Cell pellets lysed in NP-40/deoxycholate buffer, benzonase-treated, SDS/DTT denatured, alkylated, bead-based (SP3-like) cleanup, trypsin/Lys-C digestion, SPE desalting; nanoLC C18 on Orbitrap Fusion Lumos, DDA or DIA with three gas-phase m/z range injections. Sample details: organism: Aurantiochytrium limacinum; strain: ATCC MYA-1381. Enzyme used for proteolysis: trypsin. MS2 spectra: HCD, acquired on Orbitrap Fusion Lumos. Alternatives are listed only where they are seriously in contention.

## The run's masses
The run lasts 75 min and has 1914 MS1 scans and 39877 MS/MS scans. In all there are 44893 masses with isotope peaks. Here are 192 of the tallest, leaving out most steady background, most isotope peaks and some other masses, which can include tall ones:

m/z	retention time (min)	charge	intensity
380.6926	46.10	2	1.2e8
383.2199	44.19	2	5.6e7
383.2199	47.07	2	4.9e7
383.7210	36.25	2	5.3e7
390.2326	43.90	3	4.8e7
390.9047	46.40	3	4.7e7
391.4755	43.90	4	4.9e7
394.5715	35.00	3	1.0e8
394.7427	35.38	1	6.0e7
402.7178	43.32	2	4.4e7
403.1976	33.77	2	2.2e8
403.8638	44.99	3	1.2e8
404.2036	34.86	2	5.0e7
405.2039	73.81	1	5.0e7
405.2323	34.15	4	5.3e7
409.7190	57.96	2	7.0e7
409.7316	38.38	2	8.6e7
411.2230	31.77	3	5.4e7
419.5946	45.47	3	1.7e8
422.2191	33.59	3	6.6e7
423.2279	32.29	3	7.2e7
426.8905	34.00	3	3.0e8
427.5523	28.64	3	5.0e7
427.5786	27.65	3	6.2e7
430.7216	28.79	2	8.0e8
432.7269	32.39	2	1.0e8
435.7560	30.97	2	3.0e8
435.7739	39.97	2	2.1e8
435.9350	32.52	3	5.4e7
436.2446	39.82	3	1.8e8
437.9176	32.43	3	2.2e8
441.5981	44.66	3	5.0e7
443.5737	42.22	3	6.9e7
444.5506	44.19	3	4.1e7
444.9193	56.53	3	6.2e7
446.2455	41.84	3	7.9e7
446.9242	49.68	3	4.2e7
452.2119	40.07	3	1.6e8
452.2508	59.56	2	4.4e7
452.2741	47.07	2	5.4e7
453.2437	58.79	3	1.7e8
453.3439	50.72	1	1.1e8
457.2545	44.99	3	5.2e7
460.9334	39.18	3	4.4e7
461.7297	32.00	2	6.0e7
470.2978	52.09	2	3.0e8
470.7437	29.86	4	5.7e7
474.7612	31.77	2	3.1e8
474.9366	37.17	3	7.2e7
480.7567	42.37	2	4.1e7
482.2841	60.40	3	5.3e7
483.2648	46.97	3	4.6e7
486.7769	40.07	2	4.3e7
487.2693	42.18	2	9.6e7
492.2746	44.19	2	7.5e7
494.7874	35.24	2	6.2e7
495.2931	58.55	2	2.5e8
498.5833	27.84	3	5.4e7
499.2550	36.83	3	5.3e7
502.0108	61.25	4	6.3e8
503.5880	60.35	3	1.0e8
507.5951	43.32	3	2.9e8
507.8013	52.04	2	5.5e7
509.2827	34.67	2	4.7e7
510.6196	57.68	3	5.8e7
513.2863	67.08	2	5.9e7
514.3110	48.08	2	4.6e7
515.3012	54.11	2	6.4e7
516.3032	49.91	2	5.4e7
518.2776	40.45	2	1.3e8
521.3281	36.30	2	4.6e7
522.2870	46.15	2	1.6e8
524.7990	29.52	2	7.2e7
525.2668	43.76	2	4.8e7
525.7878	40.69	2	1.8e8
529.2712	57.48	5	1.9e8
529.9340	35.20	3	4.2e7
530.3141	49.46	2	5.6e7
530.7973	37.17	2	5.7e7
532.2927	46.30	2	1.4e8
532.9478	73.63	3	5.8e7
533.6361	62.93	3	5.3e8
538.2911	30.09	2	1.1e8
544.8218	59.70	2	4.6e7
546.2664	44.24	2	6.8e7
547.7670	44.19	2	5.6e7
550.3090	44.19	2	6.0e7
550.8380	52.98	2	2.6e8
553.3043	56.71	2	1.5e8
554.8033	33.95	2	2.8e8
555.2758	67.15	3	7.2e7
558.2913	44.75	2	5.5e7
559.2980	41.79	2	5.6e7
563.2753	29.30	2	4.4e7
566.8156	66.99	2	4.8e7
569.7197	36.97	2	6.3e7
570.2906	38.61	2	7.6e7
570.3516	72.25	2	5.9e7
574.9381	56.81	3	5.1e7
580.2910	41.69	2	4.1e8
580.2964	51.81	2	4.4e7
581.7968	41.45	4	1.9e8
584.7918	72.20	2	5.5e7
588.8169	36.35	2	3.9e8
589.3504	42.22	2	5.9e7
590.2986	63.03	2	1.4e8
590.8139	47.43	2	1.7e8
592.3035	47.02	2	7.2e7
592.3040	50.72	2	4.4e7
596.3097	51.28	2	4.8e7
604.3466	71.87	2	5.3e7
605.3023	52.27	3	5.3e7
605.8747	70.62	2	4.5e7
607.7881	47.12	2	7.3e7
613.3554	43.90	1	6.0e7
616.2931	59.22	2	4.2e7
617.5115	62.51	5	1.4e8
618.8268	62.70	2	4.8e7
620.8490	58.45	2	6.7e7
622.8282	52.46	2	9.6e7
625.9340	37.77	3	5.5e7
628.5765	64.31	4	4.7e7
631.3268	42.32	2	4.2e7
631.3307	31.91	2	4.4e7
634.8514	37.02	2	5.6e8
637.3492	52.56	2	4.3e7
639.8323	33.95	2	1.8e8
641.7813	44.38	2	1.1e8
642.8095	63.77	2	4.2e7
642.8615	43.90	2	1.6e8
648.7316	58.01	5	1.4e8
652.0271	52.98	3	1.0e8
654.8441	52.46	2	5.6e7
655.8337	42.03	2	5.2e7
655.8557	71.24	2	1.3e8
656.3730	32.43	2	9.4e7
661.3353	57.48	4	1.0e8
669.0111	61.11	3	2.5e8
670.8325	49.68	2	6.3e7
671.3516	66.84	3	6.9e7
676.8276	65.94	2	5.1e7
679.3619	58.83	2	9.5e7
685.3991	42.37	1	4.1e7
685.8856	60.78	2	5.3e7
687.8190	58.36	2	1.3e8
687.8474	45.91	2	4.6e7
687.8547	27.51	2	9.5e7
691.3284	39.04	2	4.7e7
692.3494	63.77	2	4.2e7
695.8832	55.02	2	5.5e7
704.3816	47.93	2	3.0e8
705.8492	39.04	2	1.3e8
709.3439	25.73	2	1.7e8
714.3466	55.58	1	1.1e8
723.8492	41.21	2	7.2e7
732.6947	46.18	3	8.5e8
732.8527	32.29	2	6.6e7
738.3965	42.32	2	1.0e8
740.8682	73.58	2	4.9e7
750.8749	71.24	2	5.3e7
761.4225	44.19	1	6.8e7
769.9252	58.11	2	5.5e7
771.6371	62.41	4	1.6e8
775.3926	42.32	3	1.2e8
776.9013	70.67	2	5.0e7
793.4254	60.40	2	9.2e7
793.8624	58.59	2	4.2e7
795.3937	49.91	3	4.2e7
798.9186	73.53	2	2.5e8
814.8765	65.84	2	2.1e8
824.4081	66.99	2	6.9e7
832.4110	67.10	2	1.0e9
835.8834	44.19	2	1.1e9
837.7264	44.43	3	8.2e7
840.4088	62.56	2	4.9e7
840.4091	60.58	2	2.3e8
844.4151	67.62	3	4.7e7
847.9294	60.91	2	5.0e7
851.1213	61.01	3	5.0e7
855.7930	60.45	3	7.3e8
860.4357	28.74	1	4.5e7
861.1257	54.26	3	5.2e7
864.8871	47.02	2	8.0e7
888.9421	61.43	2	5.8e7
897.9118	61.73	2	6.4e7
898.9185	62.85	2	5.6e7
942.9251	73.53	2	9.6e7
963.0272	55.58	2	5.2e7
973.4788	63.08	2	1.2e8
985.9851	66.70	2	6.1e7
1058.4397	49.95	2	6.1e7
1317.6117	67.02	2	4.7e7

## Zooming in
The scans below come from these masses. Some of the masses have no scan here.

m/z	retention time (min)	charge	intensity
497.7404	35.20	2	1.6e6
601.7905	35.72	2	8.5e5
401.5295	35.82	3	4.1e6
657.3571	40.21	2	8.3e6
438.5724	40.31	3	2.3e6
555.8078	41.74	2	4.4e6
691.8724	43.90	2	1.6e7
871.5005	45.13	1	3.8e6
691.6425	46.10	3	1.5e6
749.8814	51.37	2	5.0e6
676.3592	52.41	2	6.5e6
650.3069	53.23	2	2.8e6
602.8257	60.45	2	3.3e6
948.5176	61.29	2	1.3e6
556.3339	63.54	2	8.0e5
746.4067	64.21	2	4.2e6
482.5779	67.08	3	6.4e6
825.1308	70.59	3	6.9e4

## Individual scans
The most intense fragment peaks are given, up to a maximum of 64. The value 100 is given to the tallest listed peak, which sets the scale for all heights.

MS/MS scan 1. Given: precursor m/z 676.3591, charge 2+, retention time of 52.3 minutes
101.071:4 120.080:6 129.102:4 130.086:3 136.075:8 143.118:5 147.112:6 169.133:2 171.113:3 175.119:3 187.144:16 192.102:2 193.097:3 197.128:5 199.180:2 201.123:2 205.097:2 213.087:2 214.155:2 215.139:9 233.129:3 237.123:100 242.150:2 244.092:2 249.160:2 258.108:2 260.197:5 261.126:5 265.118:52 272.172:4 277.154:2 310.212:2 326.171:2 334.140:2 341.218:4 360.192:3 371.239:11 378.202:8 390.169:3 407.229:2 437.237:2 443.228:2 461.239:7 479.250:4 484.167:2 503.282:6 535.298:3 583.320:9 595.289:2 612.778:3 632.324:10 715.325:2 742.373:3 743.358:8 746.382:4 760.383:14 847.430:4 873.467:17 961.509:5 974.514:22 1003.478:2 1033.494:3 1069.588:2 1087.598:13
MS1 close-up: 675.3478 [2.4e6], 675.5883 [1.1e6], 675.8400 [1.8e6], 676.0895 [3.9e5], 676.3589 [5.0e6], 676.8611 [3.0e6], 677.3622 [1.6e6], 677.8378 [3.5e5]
Ions assigned: -
First choice: no reliable match

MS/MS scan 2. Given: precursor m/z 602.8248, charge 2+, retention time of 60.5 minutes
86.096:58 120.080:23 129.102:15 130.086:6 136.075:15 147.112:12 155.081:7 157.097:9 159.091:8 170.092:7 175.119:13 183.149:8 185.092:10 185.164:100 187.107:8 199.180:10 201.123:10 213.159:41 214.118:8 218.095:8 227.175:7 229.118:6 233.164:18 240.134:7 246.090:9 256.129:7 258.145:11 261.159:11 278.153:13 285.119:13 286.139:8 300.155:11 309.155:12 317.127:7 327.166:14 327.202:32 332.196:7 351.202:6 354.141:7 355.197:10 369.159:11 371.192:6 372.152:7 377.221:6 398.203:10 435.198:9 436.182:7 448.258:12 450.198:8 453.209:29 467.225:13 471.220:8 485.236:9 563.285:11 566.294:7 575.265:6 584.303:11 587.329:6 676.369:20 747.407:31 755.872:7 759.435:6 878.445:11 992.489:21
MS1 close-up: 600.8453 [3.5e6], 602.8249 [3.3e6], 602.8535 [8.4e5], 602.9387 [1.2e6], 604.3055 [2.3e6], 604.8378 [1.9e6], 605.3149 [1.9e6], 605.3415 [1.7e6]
Ions assigned: 147.112 y1 +K | 278.153 y2 +M | 377.221 y3 +V | 448.258 y4 +A | 563.285 y5 +D | 676.369 y6 +L | 747.407 y7 +A | 878.445 y8 +M | 992.489 y9 +N | 213.159 b2 +IV | 327.202 b3 +N | 129.102 y1-H2O | 130.086 y1-NH3 | 185.164 a2 | 201.123 internal LD-CO | 214.118 internal VN | 218.095 internal NM-CO | 229.118 internal LD | 246.090 internal NM | 286.139 internal DAV | 300.155 internal ALD | 317.127 internal NMA | 371.192 internal ALDA | 86.096 immonium L/I
First choice: IVNMALDAVMK 99%

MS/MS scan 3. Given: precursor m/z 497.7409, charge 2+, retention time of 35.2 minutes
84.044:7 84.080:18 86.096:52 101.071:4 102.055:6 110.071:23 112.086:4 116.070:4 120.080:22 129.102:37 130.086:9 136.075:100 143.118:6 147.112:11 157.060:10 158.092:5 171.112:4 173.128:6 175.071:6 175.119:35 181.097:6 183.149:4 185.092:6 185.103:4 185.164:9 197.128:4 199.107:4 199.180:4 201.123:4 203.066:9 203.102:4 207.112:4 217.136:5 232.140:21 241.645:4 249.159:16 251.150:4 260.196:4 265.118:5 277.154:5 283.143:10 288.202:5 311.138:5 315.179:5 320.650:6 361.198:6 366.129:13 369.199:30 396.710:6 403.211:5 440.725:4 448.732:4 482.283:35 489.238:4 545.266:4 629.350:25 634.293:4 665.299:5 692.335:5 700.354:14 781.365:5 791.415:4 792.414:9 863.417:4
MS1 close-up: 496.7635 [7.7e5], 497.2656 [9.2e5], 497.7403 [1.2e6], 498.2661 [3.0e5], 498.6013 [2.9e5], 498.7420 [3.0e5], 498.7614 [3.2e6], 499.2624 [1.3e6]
Ions assigned: 175.119 y1 +R | 232.140 y2 +G | 369.199 y3 +H | 482.283 y4 +L | 241.645 y4^2+ | 629.350 y5 +F | 315.179 y5^2+ | 792.414 y6 +Y | 396.710 y6^2+ | 203.066 b2 +SD | 366.129 b3 +Y | 158.092 y1-NH3 | 175.071 a2 | 251.150 internal LH | 283.143 internal YF-CO | 311.138 internal YF | 86.096 immonium L/I | 110.071 immonium H | 112.086 immonium R-NH3 | 120.080 immonium F | 136.075 immonium Y
First choice: SDYFLHGR 98%

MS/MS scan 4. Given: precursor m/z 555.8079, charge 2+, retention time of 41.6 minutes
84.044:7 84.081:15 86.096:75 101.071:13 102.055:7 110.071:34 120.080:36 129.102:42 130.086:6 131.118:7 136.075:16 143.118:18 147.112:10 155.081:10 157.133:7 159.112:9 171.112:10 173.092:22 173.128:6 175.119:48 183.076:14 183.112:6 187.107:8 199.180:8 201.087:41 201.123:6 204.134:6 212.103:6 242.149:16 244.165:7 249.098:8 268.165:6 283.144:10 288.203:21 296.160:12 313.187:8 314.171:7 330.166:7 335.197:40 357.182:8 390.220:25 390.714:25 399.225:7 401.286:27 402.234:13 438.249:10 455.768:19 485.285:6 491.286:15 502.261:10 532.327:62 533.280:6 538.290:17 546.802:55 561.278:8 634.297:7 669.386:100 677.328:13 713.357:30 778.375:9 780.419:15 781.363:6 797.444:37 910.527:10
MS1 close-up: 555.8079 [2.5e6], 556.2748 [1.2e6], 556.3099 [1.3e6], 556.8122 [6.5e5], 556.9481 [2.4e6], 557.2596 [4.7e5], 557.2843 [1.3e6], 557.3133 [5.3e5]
Ions assigned: 175.119 y1 +R | 288.203 y2 +I | 401.286 y3 +I | 532.327 y4 +M | 669.386 y5 +H | 335.197 y5^2+ | 797.444 y6 +Q | 399.225 y6^2+ | 910.527 y7 +L | 455.768 y7^2+ | 491.286 y8^2+ +A | 201.087 b2 +EA | 314.171 b3 +L | 780.419 y6-NH3 | 390.714 y6-NH3^2+ | 183.076 b2-H2O | 296.160 b3-H2O | 561.278 b5-H2O | 102.055 a1 | 173.092 a2 | 546.802 p-H2O^2+ | 242.149 internal LQ | 313.187 internal ALQ | 84.044 immonium E-H2O | 86.096 immonium L/I | 101.071 immonium Q | 110.071 immonium H
First choice: EALQHMIIR 99%

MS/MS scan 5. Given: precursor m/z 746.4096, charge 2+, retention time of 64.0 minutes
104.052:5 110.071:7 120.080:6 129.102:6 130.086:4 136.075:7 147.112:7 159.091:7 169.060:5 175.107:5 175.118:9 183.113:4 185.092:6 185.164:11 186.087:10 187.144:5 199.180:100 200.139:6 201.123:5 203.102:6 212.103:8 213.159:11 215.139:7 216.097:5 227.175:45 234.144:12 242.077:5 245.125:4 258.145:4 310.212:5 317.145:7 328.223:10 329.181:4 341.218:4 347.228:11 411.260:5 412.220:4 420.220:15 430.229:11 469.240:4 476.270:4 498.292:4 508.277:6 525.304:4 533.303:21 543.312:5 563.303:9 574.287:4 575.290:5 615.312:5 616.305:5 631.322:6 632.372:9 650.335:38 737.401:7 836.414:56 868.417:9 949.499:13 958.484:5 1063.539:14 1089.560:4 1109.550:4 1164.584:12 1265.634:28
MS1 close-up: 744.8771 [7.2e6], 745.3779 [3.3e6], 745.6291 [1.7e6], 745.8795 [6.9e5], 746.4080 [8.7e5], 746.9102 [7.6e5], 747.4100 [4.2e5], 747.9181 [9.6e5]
Ions assigned: 147.112 y1 +K | 234.144 y2 +S | 347.228 y3 +L | 476.270 y4 +E | 563.303 y5 +S | 650.335 y6 +S | 836.414 y7 +W | 949.499 y8 +L | 1063.539 y9 +N | 1164.584 y10 +T | 1265.634 y11 +T | 227.175 b2 +II | 328.223 b3 +T | 543.312 b5 +TN | 129.102 y1-H2O | 130.086 y1-NH3 | 574.287 y10-NH3^2+ | 310.212 b3-H2O | 411.260 b4-H2O | 525.304 b5-H2O | 199.180 a2 | 737.401 p-H2O^2+ | 175.107 internal TT-CO | 183.113 internal LS-H2O | 185.092 internal TT-H2O | 187.144 internal IT-CO | 201.123 internal LS | 203.102 internal TT | 215.139 internal IT | 216.097 internal TN | 317.145 internal TTN | 329.181 internal TNL | 430.229 internal ITTN | 159.091 immonium W
First choice: IITTNLWSSELSK 99%

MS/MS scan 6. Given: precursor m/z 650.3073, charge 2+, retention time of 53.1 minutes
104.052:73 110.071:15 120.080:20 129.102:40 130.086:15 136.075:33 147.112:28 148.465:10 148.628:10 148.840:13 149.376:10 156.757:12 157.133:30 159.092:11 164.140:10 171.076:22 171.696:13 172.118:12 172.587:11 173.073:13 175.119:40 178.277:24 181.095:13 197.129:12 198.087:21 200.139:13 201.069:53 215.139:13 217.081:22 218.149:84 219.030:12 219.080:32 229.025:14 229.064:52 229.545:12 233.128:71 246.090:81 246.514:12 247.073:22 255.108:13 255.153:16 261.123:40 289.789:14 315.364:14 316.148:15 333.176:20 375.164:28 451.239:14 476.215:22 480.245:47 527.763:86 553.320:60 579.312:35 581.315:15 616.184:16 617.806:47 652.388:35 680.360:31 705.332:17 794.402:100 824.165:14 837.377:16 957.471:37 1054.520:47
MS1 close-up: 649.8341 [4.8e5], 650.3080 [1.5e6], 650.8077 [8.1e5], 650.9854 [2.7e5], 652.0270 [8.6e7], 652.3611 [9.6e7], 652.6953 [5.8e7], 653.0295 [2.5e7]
Ions assigned: 147.112 y1 +K | 218.149 y2 +A | 333.176 y3 +D | 480.245 y4 +F | 579.312 y5 +V | 680.360 y6 +T | 794.402 y7 +N | 957.471 y8 +Y | 1054.520 y9 +P | 527.763 y9^2+ | 246.090 b2 +MN | 129.102 y1-H2O | 130.086 y1-NH3 | 200.139 y2-H2O | 316.148 y3-NH3 | 229.064 b2-NH3 | 233.128 internal PY-CO | 261.123 internal PY | 375.164 internal NPY | 476.215 internal PYNT | 104.052 immonium M | 120.080 immonium F | 136.075 immonium Y
First choice: MNPYNTVFDAK 99%

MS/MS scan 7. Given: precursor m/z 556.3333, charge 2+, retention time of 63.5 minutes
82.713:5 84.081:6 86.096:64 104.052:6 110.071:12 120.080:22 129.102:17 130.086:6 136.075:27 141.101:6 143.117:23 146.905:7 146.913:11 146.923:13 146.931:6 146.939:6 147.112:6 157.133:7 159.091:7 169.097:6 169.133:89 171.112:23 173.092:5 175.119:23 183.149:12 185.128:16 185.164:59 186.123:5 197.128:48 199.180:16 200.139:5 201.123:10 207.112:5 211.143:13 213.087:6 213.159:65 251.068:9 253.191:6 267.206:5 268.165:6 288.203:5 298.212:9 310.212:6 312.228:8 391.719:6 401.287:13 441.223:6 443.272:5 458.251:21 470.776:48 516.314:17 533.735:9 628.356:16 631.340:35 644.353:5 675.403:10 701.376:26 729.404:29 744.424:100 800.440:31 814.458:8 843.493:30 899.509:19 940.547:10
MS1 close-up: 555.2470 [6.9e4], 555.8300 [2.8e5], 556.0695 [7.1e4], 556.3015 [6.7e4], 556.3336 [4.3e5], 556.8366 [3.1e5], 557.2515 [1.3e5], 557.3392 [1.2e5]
Ions assigned: 175.119 y1 +R | 288.203 y2 +I | 401.287 y3 +I | 516.314 y4 +D | 631.340 y5 +D | 744.424 y6 +L | 843.493 y7 +V | 940.547 y8 +P | 470.776 y8^2+ | 171.112 b2 +VA | 268.165 b3 +P | 143.117 a2 | 310.212 internal PVL | 86.096 immonium L/I
First choice: VAPVLDDIIR at M+1 99%

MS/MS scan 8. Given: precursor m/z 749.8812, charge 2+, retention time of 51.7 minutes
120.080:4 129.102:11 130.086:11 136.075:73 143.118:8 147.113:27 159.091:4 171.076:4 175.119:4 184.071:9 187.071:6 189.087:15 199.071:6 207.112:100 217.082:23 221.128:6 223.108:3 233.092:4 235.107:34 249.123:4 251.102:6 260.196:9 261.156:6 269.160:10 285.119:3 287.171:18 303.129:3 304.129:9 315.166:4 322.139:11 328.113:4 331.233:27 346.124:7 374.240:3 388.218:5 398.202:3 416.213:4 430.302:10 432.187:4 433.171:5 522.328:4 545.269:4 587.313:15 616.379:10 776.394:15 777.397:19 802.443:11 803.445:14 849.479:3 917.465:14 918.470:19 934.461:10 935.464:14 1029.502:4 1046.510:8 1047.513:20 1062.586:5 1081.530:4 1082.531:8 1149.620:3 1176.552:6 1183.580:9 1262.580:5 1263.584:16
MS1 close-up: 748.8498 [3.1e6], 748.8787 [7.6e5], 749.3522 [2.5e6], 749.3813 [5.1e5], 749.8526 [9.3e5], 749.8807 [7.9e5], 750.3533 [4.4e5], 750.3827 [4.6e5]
Ions assigned: 147.113 y1 +K | 522.328 y4 +YLV | 849.479 y7 +NNV | 1062.586 y10 +GGV | 1149.620 y11 +S | 187.071 b2 +DA | 129.102 y1-H2O | 130.086 y1-NH3 | 322.139 a3 | 136.075 immonium Y
First choice: DAYSGGVNNVYLVK 90%

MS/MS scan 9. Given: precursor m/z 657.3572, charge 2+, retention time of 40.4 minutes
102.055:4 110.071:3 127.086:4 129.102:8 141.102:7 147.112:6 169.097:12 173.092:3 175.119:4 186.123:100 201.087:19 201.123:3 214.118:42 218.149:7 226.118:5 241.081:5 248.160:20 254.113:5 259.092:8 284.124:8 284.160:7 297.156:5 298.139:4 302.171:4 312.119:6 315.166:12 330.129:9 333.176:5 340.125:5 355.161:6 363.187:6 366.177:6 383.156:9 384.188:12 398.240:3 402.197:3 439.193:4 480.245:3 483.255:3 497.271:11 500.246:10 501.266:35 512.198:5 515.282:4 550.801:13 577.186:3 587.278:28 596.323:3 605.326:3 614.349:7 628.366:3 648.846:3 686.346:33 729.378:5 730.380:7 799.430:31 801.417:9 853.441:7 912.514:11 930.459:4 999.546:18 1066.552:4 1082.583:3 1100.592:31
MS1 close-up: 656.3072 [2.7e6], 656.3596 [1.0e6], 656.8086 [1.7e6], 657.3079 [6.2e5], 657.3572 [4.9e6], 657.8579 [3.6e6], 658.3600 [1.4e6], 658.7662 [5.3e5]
Ions assigned: 147.112 y1 +K | 248.160 y2 +T | 363.187 y3 +D | 500.246 y4 +H | 587.278 y5 +S | 686.346 y6 +V | 799.430 y7 +I | 912.514 y8 +L | 999.546 y9 +S | 1100.592 y10 +T | 550.801 y10^2+ | 214.118 b2 +NV | 315.166 b3 +T | 402.197 b4 +S | 515.282 b5 +L | 628.366 b6 +I | 1066.552 b10 | 129.102 y1-H2O | 1082.583 y10-H2O | 297.156 b3-H2O | 298.139 b3-NH3 | 384.188 b4-H2O | 497.271 b5-H2O | 186.123 a2 | 648.846 p-NH3^2+ | 201.123 internal VT | 284.160 internal TSL-H2O | 302.171 internal TSL | 340.125 internal SHD | 439.193 internal VSHD | 110.071 immonium H
First choice: NVTSLIVSHDTK 99%

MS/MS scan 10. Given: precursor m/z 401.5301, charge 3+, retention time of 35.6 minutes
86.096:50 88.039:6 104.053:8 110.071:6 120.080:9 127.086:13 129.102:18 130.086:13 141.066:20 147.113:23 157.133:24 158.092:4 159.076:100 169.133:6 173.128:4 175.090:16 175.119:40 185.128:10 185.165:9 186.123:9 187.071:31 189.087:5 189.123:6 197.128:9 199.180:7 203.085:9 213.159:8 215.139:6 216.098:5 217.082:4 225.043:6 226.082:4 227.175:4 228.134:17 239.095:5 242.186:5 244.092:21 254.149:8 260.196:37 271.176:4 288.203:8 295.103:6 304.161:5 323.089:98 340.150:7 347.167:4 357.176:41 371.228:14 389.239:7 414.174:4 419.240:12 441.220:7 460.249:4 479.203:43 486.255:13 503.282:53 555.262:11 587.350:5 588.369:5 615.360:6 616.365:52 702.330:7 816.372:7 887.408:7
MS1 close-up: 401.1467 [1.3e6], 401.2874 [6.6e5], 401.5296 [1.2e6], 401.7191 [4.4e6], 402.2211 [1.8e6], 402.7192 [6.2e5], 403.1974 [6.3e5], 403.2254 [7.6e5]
Ions assigned: 175.119 y1 +R | 304.161 y2 +E | 441.220 y3 +H | 555.262 y4 +N | 702.330 y5 +F | 816.372 y6 +N | 887.408 y7 +A | 185.128 b2 +LA | 158.092 y1-NH3 | 157.133 a2 | 86.096 immonium L/I | 104.053 immonium M | 110.071 immonium H | 120.080 immonium F
First choice: LAMANFNHER 99%

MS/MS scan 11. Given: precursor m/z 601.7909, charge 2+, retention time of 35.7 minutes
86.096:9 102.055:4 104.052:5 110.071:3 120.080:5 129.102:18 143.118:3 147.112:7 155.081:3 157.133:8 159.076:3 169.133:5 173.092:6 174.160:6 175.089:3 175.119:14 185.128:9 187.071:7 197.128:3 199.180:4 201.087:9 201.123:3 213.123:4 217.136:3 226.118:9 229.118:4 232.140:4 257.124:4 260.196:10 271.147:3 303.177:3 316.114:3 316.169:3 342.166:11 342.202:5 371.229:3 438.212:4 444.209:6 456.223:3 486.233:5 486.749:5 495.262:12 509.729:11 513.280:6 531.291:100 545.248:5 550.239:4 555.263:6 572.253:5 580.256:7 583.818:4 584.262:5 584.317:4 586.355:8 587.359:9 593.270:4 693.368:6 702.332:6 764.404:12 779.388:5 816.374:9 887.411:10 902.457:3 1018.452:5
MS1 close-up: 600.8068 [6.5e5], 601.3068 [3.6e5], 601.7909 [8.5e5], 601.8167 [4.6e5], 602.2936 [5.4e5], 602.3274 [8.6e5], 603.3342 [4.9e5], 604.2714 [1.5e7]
Same neutral mass as scan 10, in a different charge state and at about the same time. The peaks in common include that scan's b2, y1, y4, y5, y6 and y7.
Ions assigned: 175.119 y1 +R | 555.263 y4 +NHE | 702.332 y5 +F | 816.374 y6 +N | 887.411 y7 +A | 444.209 y7^2+ | 1018.452 y8 +M | 509.729 y8^2+ | 545.248 y9^2+ +A | 185.128 b2 +LA | 316.169 b3 +M | 157.133 a2 | 86.096 immonium L/I | 102.055 immonium E | 104.052 immonium M | 110.071 immonium H | 120.080 immonium F
First choice: LAMANFNHER 99%

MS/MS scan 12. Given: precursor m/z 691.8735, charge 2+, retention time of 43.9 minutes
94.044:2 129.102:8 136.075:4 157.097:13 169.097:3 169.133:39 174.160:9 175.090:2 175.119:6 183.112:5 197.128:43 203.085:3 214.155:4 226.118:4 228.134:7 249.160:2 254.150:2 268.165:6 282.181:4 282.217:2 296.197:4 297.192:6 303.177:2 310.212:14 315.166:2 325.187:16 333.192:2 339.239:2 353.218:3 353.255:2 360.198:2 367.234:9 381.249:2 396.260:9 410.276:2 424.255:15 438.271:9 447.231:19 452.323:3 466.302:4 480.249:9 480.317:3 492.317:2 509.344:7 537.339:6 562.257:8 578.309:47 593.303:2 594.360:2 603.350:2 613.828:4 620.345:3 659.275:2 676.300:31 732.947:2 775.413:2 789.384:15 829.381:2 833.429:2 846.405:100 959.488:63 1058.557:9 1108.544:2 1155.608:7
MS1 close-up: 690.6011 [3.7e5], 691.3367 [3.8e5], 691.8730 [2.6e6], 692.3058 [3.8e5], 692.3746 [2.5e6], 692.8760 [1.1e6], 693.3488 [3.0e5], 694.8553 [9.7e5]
Ions assigned: 175.119 y1 +R | 303.177 y3 +GA | 360.198 y4 +G | 447.231 y5 +S | 562.257 y6 +D | 676.300 y7 +N | 789.384 y8 +I | 846.405 y9 +G | 959.488 y10 +I | 480.249 y10^2+ | 1058.557 y11 +V | 1155.608 y12 +P | 578.309 y12^2+ | 613.828 y13^2+ +A | 157.097 b2 +VG | 228.134 b3 +A | 325.187 b4 +P | 424.255 b5 +V | 537.339 b6 +I | 594.360 b7 +G | 659.275 y7-NH3 | 829.381 y9-NH3 | 129.102 a2 | 297.192 a4 | 396.260 a5 | 509.344 a6 | 169.097 internal AP | 169.133 internal PV-CO | 197.128 internal PV | 226.118 internal GAP | 268.165 internal APV | 310.212 internal PVI | 367.234 internal PVIG | 381.249 internal APVI | 480.317 internal PVIGI
First choice: VGAPVIGINDSGGAR 99%

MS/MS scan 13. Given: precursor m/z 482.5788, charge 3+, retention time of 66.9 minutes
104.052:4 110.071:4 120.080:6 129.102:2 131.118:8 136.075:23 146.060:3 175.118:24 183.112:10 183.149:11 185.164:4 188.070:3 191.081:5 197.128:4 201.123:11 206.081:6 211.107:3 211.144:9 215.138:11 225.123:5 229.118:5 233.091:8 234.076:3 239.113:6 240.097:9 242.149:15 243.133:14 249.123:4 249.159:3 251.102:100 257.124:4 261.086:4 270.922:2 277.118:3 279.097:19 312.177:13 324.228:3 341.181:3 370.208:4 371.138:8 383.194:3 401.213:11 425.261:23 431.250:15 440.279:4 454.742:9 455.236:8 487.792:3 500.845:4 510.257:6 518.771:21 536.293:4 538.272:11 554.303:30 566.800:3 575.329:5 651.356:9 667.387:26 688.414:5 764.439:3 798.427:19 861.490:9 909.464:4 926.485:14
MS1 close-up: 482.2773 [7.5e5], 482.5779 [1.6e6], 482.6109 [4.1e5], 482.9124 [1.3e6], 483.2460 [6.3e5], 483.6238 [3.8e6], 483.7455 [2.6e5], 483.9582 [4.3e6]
Ions assigned: -
First choice: unknown

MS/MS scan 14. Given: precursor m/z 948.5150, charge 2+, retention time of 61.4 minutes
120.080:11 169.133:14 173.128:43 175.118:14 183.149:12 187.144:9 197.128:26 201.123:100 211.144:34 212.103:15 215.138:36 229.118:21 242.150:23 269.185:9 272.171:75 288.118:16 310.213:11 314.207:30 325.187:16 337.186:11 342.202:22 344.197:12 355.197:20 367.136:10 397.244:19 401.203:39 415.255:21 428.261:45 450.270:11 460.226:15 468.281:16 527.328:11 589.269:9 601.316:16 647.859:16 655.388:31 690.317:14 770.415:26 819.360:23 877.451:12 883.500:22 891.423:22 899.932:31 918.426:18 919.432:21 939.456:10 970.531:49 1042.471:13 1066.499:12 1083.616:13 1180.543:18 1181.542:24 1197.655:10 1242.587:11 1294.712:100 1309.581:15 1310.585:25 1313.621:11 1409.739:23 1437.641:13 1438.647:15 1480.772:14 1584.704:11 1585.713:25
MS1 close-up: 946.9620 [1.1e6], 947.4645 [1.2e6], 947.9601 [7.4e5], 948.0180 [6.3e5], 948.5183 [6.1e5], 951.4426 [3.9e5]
Ions assigned: 175.118 y1 +R | 272.171 y2 +P | 428.261 y4 +GV | 527.328 y5 +V | 655.388 y6 +Q | 770.415 y7 +D | 883.500 y8 +I | 970.531 y9 +S | 1083.616 y10 +L | 1197.655 y11 +N | 1294.712 y12 +P | 647.859 y12^2+ | 1409.739 y13 +D | 1480.772 y14 +A | 201.123 b2 +TV | 314.207 b3 +I | 415.255 b4 +T | 601.316 b6 +AD | 397.244 b4-H2O | 468.281 b5-H2O | 173.128 a2 | 169.133 internal VP-CO | 187.144 internal IT-CO | 197.128 internal VP | 212.103 internal PN | 215.138 internal IT | 229.118 internal ID | 288.118 internal TAD | 325.187 internal PNL | 401.203 internal ITAD
First choice: TVITADPNLSIDQVGVPR at M+1 99%

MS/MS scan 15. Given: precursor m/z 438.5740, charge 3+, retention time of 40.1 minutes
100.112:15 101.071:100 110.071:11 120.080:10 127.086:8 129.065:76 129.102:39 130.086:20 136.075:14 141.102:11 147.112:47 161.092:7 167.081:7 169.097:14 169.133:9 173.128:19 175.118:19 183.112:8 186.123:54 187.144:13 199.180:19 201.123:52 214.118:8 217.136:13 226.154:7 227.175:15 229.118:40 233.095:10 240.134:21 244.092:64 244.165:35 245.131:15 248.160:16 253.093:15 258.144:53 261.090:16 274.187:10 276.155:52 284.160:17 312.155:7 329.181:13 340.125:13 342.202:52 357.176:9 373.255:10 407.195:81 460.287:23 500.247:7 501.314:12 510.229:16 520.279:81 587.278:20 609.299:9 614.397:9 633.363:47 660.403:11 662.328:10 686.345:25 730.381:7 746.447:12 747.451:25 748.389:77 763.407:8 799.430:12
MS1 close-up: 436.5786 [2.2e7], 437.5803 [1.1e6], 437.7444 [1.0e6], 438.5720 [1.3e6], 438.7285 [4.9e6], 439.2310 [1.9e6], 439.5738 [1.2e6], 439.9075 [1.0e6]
The same neutral mass as scan 9, in a different charge state and at about the same time. Shared peaks include scan 9's b2, y1, y2, y4, y5, y6 and y7.
Ions assigned: 147.112 y1 +K | 248.160 y2 +T | 500.247 y4 +HD | 587.278 y5 +S | 686.345 y6 +V | 799.430 y7 +I | 214.118 b2 +NV | 129.102 y1-H2O | 130.086 y1-NH3 | 186.123 a2 | 110.071 immonium H
First choice: NVTSLIVSHDTK 90%

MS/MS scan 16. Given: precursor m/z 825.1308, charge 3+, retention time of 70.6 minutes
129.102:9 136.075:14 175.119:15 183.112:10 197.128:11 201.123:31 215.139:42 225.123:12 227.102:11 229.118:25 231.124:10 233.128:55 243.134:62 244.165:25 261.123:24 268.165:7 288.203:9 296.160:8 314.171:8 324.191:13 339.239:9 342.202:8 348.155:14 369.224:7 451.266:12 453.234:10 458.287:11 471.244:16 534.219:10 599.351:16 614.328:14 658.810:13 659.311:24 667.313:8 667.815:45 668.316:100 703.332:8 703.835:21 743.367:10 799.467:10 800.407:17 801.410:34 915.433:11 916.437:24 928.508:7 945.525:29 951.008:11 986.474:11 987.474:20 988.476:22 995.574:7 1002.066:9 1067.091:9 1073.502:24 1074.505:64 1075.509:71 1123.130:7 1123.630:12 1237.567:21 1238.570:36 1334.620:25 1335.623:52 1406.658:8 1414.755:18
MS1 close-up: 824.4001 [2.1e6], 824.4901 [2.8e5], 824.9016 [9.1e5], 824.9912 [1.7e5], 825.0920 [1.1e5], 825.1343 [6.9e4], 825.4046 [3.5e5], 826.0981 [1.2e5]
Ions assigned: 244.165 y2 +PK | 599.351 y6 | 799.467 y8 +SL | 928.508 y9 +E | 1414.755 y13 | 945.525 y17^2+ | 1002.066 y18^2+ +L | 1123.130 y20^2+ +IE | 229.118 b2 +EV | 342.202 b3 +I | 471.244 b4 +E | 129.102 y1-H2O | 324.191 b3-H2O | 453.234 b4-H2O | 201.123 a2 | 1123.630 y20^2+ 13C
First choice: EVIELPIKHPELFESLGVAQPK 90%

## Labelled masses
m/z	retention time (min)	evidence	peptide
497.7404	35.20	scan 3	SDYFLHGR
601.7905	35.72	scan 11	LAMANFNHER
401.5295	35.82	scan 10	LAMANFNHER
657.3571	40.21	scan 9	NVTSLIVSHDTK
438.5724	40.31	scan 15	NVTSLIVSHDTK
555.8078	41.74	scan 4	EALQHMIIR
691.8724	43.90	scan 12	VGAPVIGINDSGGAR
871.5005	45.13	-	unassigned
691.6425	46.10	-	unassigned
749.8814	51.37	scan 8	DAYSGGVNNVYLVK
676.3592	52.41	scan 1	unassigned
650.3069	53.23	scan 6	MNPYNTVFDAK
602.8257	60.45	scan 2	IVNMALDAVMK
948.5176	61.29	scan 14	TVITADPNLSIDQVGVPR at M+1
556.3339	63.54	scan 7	VAPVLDDIIR at M+1
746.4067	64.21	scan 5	IITTNLWSSELSK
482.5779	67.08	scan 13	unassigned
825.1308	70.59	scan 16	EVIELPIKHPELFESLGVAQPK